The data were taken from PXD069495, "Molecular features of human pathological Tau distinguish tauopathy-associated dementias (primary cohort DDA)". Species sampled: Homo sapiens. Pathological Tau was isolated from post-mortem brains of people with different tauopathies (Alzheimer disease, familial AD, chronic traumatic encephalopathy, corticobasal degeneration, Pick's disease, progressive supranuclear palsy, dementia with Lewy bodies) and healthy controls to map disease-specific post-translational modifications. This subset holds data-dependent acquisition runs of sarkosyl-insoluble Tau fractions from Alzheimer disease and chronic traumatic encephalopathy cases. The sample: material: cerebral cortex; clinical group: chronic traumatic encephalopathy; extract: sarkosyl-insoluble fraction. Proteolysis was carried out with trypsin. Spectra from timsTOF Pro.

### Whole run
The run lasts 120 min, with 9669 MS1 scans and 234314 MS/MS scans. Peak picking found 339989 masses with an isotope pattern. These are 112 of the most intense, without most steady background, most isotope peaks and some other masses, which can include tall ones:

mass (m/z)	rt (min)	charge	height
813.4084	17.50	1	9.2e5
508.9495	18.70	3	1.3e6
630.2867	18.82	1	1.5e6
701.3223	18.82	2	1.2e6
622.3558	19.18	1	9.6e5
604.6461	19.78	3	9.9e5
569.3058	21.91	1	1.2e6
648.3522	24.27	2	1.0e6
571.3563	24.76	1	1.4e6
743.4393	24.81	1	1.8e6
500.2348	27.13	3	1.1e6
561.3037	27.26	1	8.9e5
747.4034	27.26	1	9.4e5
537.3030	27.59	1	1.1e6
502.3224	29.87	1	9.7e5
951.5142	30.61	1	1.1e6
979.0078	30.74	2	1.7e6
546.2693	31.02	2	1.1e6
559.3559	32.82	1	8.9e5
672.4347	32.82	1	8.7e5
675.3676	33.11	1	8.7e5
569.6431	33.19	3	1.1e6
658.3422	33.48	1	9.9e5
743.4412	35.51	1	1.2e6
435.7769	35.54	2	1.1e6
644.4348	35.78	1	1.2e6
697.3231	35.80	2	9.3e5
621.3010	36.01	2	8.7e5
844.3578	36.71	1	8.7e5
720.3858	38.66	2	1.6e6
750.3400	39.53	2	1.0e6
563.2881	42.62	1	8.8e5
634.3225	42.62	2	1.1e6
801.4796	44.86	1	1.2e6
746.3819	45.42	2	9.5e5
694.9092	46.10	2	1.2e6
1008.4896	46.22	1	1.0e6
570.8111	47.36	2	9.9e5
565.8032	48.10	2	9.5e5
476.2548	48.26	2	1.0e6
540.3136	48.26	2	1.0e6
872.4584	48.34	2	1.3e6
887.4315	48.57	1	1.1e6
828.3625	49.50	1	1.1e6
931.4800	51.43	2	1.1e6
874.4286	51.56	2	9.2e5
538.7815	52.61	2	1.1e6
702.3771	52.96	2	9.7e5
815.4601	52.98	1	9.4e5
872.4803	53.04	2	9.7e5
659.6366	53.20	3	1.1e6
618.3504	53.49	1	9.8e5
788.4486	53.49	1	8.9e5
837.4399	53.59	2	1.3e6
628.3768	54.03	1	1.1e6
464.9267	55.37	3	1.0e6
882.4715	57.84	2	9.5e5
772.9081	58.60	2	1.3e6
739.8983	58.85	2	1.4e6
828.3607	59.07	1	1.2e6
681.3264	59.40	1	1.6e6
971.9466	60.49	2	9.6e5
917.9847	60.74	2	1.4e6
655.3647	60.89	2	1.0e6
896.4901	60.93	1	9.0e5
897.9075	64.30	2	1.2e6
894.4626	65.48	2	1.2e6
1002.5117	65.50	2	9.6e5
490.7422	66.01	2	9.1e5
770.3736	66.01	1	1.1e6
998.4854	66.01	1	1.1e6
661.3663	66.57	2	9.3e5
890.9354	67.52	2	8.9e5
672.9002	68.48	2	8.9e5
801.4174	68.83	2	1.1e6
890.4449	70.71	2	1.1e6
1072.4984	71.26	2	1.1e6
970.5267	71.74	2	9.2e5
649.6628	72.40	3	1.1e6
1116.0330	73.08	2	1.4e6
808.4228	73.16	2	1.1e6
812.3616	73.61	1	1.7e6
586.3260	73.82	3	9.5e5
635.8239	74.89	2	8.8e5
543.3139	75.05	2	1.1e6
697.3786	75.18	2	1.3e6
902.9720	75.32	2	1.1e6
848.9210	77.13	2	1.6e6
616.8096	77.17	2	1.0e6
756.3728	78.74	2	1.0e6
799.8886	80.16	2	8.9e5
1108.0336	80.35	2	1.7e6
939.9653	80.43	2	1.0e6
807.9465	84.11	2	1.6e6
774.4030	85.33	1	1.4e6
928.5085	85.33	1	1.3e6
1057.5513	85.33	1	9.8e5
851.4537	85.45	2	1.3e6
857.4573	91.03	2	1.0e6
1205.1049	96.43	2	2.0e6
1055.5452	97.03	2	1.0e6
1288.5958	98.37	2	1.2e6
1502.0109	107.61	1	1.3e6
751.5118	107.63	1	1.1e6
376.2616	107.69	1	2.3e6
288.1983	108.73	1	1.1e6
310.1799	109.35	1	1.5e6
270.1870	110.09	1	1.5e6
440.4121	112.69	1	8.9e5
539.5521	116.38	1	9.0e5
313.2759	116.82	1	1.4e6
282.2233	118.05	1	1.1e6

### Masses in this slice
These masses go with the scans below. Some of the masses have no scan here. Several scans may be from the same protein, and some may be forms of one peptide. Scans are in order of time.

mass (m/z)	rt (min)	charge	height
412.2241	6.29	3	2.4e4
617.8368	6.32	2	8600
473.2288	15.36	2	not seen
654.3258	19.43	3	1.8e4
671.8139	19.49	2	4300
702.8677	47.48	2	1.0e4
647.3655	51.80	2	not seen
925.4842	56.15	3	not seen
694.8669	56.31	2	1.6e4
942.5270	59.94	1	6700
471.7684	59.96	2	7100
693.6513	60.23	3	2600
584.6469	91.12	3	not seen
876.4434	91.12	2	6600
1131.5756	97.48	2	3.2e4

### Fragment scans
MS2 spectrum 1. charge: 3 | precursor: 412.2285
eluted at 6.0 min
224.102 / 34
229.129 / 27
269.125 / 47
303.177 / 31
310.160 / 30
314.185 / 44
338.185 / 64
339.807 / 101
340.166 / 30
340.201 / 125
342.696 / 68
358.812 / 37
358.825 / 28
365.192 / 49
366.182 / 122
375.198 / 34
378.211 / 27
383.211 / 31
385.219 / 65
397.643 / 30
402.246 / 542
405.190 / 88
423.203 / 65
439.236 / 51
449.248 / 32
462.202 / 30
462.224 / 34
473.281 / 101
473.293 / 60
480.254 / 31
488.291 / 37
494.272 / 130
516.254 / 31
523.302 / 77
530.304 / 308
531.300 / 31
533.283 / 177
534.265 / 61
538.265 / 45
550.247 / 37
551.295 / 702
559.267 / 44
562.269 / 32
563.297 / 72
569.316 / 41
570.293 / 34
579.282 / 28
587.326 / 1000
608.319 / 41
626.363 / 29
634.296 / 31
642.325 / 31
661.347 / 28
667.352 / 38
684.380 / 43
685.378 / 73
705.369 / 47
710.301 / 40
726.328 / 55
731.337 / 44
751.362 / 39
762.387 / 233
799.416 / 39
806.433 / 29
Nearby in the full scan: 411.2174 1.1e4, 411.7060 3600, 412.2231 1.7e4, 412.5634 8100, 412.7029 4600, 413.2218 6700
Fragment assignments:
y(2)-NH3	229.129
int. GPGG	269.125
b(4)	340.201
y(8)^2+	342.696
y(4)-NH3	385.219
y(4)	402.246
int. PGGPGG	423.203
y(5)	473.281
b(6)	494.272
a(7)	523.302
y(6)	530.304
b(7)-H2O	533.283
b(7)-NH3	534.265
b(7)	551.295
y(7)	587.326
y(8)-NH3	667.352
y(8)	684.380
b(9)	705.369
b(10)	762.387
Match: KGPGPGGPGGAGVAR (99%)
Source protein: Neurogranin (NRGN, Q92686)

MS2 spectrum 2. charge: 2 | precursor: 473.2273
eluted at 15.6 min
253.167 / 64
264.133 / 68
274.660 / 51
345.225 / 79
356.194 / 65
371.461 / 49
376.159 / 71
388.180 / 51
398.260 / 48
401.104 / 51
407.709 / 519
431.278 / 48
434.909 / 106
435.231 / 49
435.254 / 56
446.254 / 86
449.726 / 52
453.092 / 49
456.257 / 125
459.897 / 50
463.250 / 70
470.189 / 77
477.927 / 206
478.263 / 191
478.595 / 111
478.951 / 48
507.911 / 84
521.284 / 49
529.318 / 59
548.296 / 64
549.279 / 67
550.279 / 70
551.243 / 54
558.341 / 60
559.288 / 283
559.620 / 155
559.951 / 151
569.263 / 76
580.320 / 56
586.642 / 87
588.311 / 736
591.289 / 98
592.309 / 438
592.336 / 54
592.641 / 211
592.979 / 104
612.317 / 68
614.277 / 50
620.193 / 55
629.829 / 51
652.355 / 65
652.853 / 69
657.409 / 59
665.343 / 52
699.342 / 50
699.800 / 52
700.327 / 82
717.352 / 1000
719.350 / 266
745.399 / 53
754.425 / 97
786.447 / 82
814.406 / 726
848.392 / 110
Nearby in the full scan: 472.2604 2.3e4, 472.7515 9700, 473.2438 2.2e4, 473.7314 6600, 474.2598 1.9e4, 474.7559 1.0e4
Fragment assignments: nothing assigned
Match: unknown

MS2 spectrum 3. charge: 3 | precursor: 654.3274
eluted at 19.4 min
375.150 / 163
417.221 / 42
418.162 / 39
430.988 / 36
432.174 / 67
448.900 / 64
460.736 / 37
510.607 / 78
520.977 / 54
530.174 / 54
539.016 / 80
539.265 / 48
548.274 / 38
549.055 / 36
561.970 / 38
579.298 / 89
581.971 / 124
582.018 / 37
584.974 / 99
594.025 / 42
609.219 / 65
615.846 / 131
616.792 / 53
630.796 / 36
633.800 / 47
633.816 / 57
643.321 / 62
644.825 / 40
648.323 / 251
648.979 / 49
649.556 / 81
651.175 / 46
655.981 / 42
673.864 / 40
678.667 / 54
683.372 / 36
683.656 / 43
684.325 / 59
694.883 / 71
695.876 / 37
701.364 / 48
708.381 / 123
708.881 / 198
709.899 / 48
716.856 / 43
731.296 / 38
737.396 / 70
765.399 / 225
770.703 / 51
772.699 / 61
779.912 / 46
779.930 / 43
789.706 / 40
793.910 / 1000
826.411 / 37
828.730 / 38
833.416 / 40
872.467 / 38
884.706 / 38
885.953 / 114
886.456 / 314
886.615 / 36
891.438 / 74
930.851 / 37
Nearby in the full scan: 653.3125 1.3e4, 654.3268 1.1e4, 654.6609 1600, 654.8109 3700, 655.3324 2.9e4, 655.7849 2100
Fragment assignments:
y(4)	375.150
b(11)^2+	417.221
y(5)	432.174
b(15)^2+	615.846
p-H2O^3+	648.323
b(18)^2+	708.381
b(18)^2+ iso1	708.881
y(10)	731.296
b(20)^2+	765.399
b(21)^2+	793.910
b(11)	833.416
b(23)^2+	885.953
Match: KGPGPGGPGGAGVAR(me)GGAGGGPSGD (30%)
Source protein: Neurogranin (NRGN, Q92686), if the peptide is right

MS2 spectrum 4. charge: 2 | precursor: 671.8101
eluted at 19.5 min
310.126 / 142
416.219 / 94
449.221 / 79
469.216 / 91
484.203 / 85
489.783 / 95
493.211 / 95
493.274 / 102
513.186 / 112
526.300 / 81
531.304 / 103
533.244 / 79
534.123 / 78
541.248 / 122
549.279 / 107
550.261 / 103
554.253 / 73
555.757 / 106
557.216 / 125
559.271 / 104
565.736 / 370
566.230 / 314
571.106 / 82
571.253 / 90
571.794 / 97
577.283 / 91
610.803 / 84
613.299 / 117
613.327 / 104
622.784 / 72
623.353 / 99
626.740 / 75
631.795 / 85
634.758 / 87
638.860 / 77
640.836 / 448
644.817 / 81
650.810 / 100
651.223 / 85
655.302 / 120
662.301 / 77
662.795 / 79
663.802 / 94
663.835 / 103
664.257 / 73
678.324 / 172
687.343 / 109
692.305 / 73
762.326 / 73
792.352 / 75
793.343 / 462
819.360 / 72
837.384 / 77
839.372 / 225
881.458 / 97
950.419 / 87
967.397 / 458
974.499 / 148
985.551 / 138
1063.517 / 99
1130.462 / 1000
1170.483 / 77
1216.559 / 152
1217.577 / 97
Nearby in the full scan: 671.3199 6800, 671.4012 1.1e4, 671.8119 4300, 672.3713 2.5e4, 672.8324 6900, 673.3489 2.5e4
Fragment assignments:
y(3)	449.221
y(7)^2+	484.203
y(4)-NH3	533.244
y(8)-NH3^2+	557.216
y(8)^2+	565.736
int. IYC(pam)D	566.230
y(5)	678.324
y(7)	967.397
y(8)	1130.462
Match: VIYC(pam)DQTC(pam)QK (99%)
Source protein: Ankyrin repeat and MYND domain-containing protein 2 (ANKMY2, Q8IV38)

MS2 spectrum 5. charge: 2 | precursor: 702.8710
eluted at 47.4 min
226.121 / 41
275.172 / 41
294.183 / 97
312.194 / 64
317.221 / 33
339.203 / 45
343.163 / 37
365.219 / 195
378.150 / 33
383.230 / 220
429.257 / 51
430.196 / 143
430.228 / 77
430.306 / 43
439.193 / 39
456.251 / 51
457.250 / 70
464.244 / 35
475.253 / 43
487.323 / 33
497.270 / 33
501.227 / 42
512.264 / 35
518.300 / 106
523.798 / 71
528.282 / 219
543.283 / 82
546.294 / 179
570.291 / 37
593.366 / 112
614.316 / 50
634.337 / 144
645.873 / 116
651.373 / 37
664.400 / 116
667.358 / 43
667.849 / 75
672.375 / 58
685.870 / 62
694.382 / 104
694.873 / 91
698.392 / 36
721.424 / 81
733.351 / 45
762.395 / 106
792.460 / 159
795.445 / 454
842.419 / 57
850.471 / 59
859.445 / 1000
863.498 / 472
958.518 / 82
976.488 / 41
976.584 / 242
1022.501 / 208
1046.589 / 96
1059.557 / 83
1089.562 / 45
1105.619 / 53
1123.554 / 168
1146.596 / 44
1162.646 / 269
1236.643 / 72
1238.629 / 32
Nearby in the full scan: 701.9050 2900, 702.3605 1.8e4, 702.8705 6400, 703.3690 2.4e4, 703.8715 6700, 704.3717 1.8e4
Fragment assignments:
int. PIT-H2O	294.183
int. PIT	312.194
b(4)-H2O	365.219
b(4)	383.230
y(8)^2+	430.228
int. PITY	475.253
a(5)	518.300
b(5)-H2O	528.282
b(5)	546.294
y(6)	634.337
y(12)^2+	667.358
y(7)-CH4SO	698.392
y(7)	762.395
y(8)-CH4SO	795.445
y(8)-NH3	842.419
y(8)	859.445
y(9)-CH4SO	958.518
y(9)	1022.501
y(10)-CH4SO	1059.557
y(10)	1123.554
y(11)	1236.643
Match: APITYPQGLAM(ox)AR (99%)
Source protein: Ras-related C3 botulinum toxin substrate 3 (RAC3, P60763)

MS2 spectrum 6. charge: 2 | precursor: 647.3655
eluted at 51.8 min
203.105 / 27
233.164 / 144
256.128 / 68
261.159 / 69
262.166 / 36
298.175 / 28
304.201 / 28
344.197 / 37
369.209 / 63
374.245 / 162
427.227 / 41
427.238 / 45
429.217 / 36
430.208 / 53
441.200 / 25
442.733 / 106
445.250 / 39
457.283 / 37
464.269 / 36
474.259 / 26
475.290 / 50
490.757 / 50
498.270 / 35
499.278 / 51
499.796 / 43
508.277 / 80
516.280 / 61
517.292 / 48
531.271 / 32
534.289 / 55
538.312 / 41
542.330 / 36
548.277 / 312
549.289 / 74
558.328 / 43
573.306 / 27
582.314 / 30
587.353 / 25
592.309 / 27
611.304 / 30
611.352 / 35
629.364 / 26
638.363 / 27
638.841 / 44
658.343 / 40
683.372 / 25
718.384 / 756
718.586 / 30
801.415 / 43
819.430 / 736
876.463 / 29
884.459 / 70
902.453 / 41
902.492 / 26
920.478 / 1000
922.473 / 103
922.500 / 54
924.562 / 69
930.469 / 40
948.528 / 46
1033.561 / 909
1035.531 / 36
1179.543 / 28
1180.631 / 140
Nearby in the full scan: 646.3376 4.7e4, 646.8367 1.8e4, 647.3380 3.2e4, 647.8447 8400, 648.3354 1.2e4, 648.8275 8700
Fragment assignments:
a(2)	233.164
b(2)	261.159
b(3)	374.245
y(4)-H2O	429.217
y(4)-NH3	430.208
b(4)-H2O	457.283
b(4)	475.290
y(10)-H2O^2+	508.277
y(5)	548.277
b(5)-H2O	558.328
b(6)-H2O	629.364
p-NH3^2+	638.841
y(7)	718.384
y(8)-H2O	801.415
y(8)	819.430
y(9)	920.478
y(10)	1033.561
y(11)	1180.631
Match: IFLTTAVTNSAR (99%)
Source protein: Vacuolar protein sorting-associated protein 33B (VPS33B, Q9H267)

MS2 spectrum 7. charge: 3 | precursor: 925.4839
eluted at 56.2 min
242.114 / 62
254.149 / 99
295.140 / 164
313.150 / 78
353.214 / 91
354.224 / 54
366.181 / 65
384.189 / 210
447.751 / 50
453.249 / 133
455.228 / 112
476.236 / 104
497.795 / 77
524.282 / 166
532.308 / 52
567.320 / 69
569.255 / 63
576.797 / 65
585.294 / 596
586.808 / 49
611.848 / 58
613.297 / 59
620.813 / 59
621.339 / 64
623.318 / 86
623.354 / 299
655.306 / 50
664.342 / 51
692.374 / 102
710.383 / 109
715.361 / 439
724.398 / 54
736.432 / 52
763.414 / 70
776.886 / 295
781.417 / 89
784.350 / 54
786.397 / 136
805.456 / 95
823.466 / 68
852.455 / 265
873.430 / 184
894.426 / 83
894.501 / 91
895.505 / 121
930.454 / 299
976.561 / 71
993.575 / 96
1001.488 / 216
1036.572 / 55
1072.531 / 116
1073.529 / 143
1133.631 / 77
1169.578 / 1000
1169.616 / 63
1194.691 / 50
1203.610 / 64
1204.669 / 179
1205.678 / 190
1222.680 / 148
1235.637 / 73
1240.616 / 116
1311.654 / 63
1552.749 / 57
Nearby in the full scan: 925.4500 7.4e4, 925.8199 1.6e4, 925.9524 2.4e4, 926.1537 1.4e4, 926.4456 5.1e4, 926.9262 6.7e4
Fragment assignments:
int. PGS	242.114
b(3)-H2O	254.149
int. APGS	313.150
b(4)-H2O	353.214
int. PGSAA	384.189
int. PAGGAV	453.249
int. PAAGSA	455.228
y(4)	476.236
int. PAAAEE	569.255
y(13)^2+	585.294
y(14)^2+	620.813
y(7)	715.361
b(9)	724.398
y(18)^2+	776.886
y(8)	786.397
b(10)-H2O	805.456
b(10)	823.466
y(9)	873.430
b(11)	894.501
y(10)	930.454
b(12)	993.575
y(11)	1001.488
y(12)	1072.531
y(12) iso1	1073.529
b(14)-H2O	1133.631
y(13)	1169.578
a(15)	1194.691
b(15)-H2O	1204.669
b(15)-H2O iso1	1205.678
b(15)	1222.680
y(14)	1240.616
y(15)	1311.654
y(18)	1552.749
Match: LASVPAGGAVAVSAAPGSAAPAAGSAPAAAEEK (90%)
Source protein: Large ribosomal subunit protein P2 (RPLP2, P05387)

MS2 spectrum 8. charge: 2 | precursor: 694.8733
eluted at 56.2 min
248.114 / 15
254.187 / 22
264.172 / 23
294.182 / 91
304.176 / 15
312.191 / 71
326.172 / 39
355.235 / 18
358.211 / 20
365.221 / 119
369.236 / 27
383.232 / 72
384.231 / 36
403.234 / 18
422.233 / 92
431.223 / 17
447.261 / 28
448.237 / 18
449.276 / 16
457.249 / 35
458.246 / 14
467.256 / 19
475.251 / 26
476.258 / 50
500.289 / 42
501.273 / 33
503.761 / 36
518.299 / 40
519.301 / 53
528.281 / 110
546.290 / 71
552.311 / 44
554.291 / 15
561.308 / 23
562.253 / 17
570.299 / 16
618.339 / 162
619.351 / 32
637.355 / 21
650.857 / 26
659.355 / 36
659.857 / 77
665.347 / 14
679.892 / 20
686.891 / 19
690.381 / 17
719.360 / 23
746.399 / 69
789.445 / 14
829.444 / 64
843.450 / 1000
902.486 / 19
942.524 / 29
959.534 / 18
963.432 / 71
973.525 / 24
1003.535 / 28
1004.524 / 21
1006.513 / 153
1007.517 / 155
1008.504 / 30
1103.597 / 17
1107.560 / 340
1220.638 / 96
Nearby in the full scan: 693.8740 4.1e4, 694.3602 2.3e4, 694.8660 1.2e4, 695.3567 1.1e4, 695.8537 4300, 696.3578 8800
Relative to scan 5, the neutral mass is about 16.00 Da lighter. Recurring here: scan 5's b(4) and b(5). Shifted by that mass, divided by the ion's charge: that scan's y(6) to 618.339, y(7) to 746.399, y(8) to 843.450, y(8)^2+ to 422.233, y(9) to 1006.513.
Fragment assignments:
a(3)	254.187
b(3)-H2O	264.172
int. PIT-H2O	294.182
int. PIT	312.191
a(4)	355.235
b(4)-H2O	365.221
b(4)	383.232
y(8)^2+	422.233
y(4)	448.237
y(9)^2+	503.761
a(5)	518.299
b(5)-H2O	528.281
b(5)	546.290
y(10)^2+	554.291
y(5)	561.308
y(6)	618.339
y(12)^2+	659.355
y(7)	746.399
y(8)	843.450
y(9)	1006.513
y(9) iso1	1007.517
y(10)	1107.560
y(11)	1220.638
Match: APITYPQGLAMAR (99%)
Source protein: Ras-related C3 botulinum toxin substrate 3 (RAC3, P60763)

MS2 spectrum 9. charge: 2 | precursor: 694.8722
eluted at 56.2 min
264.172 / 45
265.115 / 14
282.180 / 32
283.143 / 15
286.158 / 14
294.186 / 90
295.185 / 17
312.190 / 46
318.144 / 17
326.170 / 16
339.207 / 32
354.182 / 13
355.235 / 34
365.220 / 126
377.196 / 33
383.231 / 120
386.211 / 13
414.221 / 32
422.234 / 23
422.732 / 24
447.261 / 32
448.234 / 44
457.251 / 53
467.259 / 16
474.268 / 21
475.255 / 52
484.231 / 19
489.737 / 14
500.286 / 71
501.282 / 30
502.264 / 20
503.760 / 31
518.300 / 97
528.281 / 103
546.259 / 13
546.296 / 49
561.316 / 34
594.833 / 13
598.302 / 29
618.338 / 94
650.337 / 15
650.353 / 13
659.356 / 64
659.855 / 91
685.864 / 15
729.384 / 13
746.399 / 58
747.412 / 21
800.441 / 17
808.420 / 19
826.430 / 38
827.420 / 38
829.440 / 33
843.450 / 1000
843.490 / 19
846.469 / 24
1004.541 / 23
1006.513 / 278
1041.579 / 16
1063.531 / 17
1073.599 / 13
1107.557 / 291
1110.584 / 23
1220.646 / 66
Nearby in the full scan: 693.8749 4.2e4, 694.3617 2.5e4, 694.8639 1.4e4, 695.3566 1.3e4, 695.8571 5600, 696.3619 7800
Same precursor as scan 8 and at about the same time. Recurring here: scan 8's y(7), y(8), y(8)^2+, y(9), y(9)^2+, y(10), y(11) and y(12)^2+.
Fragment assignments:
b(3)-H2O	264.172
b(3)	282.180
int. PIT	312.190
a(4)	355.235
b(4)-H2O	365.220
y(3)	377.196
b(4)	383.231
y(8)^2+	422.234
y(8)^2+ iso1	422.732
y(4)	448.234
int. PQGLA	467.259
int. PITY	475.255
y(9)^2+	503.760
a(5)	518.300
b(5)-H2O	528.281
b(5)	546.296
y(5)	561.316
int. PQGLAM	598.302
y(6)	618.338
y(12)-H2O^2+	650.353
y(12)^2+	659.356
y(12)^2+ iso1	659.855
p-H2O^2+	685.864
y(7)	746.399
y(8)-NH3	826.430
y(8)	843.450
y(9)	1006.513
y(10)	1107.557
y(11)	1220.646
Match: APITYPQGLAMAR (99%)
Source protein: Ras-related C3 botulinum toxin substrate 3 (RAC3, P60763)

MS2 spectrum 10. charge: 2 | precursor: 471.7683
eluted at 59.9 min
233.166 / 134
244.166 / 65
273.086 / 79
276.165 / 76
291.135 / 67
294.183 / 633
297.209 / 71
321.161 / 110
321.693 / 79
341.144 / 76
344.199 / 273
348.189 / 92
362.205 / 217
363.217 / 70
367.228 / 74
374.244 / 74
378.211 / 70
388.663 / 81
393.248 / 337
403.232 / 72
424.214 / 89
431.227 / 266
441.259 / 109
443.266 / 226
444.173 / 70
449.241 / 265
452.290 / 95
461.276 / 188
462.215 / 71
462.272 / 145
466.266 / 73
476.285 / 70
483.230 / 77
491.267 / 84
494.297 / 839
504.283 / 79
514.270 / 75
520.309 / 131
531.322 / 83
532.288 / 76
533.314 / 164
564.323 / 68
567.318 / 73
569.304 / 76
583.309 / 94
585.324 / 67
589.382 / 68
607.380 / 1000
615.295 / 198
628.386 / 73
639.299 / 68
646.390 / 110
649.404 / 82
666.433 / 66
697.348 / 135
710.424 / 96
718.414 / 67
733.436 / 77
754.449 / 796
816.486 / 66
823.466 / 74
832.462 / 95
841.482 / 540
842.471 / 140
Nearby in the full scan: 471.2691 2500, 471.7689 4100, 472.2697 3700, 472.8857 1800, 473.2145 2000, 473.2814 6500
Fragment assignments:
y(2)	294.183
int. FIT-H2O	344.199
int. SFI	348.189
int. FIT	362.205
y(3)	393.248
b(4)-H2O	431.227
b(4)	449.241
int. FITV	461.276
y(4)-H2O	476.285
y(4)	494.297
y(5)	607.380
y(6)	754.449
y(7)-H2O	823.466
y(7)	841.482
Match: TSFITVFK (99%)
Source protein: Cullin-2 (CUL2, Q13617)

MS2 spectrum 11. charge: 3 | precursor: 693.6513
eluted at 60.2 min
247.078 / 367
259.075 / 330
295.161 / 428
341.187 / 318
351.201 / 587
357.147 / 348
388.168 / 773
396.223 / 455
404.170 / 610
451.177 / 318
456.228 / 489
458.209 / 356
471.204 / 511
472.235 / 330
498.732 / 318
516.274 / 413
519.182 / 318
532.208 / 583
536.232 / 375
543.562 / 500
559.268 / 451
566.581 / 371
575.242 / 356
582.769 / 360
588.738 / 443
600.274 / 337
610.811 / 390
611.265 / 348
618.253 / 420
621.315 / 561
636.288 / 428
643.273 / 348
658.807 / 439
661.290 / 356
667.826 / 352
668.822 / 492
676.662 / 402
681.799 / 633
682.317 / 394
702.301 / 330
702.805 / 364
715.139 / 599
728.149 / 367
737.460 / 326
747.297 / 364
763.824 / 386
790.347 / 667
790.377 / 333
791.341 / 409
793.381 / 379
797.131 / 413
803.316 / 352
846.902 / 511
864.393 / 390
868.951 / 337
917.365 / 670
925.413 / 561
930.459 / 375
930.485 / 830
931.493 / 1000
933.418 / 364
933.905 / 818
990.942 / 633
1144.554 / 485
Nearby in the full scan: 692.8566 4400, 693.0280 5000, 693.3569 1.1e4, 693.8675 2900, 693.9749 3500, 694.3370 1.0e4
Fragment assignments:
y(5)^2+	295.161
b(3)	388.168
y(9)^2+	516.274
y(12)-H2O^2+	658.807
y(12)^2+	667.826
b(8)	917.365
y(8)	930.485
y(16)^2+	933.418
y(10)-H2O	1144.554
Match: VNC(pam)LDEN(deam)GMTPLMHAAYK (55%)
Source protein: Ankyrin repeat and MYND domain-containing protein 2 (ANKMY2, Q8IV38), if the peptide is right

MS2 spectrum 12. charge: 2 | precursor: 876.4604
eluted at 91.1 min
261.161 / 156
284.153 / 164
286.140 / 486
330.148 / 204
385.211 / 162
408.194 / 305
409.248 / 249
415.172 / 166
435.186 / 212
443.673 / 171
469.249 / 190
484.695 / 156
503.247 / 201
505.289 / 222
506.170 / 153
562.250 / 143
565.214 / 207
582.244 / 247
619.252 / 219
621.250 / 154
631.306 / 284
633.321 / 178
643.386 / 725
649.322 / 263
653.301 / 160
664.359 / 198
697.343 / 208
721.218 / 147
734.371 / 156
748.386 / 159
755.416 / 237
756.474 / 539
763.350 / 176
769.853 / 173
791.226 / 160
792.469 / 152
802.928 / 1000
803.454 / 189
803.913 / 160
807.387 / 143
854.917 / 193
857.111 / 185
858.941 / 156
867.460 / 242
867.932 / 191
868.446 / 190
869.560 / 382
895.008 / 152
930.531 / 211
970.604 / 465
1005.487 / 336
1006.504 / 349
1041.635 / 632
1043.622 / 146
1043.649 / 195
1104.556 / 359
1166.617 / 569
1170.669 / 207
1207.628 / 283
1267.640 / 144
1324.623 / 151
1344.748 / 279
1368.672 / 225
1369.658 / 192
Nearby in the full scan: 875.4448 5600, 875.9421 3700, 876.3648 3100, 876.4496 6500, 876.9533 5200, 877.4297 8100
Fragment assignments:
b(3)	408.194
b(4)	582.244
y(5)	643.386
y(11)-NH3^2+	664.359
y(6)	756.474
y(13)^2+	802.928
p-H2O^2+	867.460
p-NH3^2+	867.932
y(7)	869.560
y(8)	970.604
y(9)	1041.635
y(10)	1170.669
y(11)	1344.748
Match: FPYC(pam)EATLLQQLVR (99%)
Source protein: Ankyrin repeat and MYND domain-containing protein 2 (ANKMY2, Q8IV38)
Likely co-fragmented peptide: VGEVTYVELLMDAEGK [z=2] - b(3) 286.140, b(4) 385.211, b(6) 649.322, b(7) 748.386, y(9) 1005.487, y(10) 1104.556, y(12) 1368.672

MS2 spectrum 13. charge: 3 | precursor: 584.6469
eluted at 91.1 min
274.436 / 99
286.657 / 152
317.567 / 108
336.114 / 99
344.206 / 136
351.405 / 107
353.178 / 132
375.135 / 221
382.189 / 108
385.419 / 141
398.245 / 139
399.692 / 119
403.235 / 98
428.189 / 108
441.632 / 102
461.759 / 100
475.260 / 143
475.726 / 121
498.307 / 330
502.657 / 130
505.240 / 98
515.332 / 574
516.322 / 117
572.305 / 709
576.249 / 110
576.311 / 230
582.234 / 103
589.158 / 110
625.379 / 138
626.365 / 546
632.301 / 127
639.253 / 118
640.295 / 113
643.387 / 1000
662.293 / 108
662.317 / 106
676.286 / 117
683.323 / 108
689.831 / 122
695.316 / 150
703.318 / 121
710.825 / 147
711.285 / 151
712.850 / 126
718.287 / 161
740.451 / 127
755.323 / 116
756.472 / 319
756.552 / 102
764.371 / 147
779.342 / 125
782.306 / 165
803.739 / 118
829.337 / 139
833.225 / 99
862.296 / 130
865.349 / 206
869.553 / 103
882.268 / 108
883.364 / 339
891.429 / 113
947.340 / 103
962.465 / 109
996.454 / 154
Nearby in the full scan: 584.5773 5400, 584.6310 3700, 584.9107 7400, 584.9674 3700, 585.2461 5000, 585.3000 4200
The same neutral mass as scan 12, at another charge and at about the same time. Recurring here: that scan's b(4), y(5), y(6) and y(7).
Fragment assignments:
int. C(pam)EA	375.135
y(4)-NH3	498.307
y(4)	515.332
b(4)	582.234
y(5)-NH3	626.365
y(5)	643.387
b(5)	711.285
y(6)	756.472
b(6)	782.306
b(7)-H2O	865.349
y(7)	869.553
b(7)	883.364
b(8)	996.454
Match: FPYC(pam)EATLLQQLVR (98%)
Source protein: Ankyrin repeat and MYND domain-containing protein 2 (ANKMY2, Q8IV38)

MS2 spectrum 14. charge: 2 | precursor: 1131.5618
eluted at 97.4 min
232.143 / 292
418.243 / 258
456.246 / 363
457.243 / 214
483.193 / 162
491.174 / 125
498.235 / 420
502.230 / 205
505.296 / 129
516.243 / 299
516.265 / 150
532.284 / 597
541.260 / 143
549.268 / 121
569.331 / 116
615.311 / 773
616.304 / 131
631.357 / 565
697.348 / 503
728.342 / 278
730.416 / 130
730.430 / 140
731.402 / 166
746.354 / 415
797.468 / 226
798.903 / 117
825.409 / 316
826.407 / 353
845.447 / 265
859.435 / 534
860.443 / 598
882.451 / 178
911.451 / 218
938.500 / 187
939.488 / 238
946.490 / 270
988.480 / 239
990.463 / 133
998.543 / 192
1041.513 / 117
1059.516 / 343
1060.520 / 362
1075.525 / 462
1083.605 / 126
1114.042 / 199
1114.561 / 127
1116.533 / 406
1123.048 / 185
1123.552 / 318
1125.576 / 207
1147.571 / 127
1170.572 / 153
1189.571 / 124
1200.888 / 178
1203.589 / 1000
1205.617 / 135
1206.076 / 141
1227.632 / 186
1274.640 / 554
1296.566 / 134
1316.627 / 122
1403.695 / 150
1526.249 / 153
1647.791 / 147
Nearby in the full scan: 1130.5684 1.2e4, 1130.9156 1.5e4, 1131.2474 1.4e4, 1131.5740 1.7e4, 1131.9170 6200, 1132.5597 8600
Fragment assignments:
y(2)	232.143
y(4)	418.243
b(4)-H2O	498.235
b(4)	516.243
y(5)	532.284
b(5)	615.311
y(6)	631.357
b(6)-H2O	728.342
y(7)	730.416
b(6)	746.354
y(8)	845.447
b(7)	859.435
y(9)	946.490
b(8)	988.480
b(9)-H2O	1041.513
b(9)	1059.516
b(9) iso1	1060.520
y(10)	1075.525
b(10)	1116.533
p-NH3^2+	1123.048
p-NH3^2+ iso1	1123.552
y(12)	1203.589
y(13)	1274.640
b(12)	1316.627
y(14)	1403.695
y(16)	1647.791
Match: DITWVMLEAGAETDVVNSVGR (99%)
Source protein: Ankyrin repeat and MYND domain-containing protein 2 (ANKMY2, Q8IV38)

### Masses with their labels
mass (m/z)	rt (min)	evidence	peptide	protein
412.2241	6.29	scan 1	KGPGPGGPGGAGVAR	NRGN
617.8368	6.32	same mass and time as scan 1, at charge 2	KGPGPGGPGGAGVAR	NRGN
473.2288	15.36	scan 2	unknown	-
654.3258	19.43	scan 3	KGPGPGGPGGAGVAR(me)GGAGGGPSGD (only a guess)	NRGN, if the peptide is right
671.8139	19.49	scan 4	VIYC(pam)DQTC(pam)QK	ANKMY2
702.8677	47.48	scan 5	APITYPQGLAM(ox)AR	RAC3
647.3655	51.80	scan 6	IFLTTAVTNSAR	VPS33B
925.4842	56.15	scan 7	LASVPAGGAVAVSAAPGSAAPAAGSAPAAAEEK	RPLP2
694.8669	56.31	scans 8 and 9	APITYPQGLAMAR	RAC3
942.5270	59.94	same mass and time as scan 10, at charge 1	TSFITVFK	CUL2
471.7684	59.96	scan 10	TSFITVFK	CUL2
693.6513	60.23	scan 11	VNC(pam)LDEN(deam)GMTPLMHAAYK (uncertain)	ANKMY2, if the peptide is right
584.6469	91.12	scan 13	FPYC(pam)EATLLQQLVR	ANKMY2
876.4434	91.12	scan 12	FPYC(pam)EATLLQQLVR	ANKMY2
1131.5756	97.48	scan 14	DITWVMLEAGAETDVVNSVGR	ANKMY2

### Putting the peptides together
- Scans 4, 12, 13 and 14: 3 peptides of Ankyrin repeat and MYND domain-containing protein 2 (ANKMY2, Q8IV38). These scans cover residues 94-114, 274-287 and 338-347 of its 441 residues. Scan 11 may belong here too.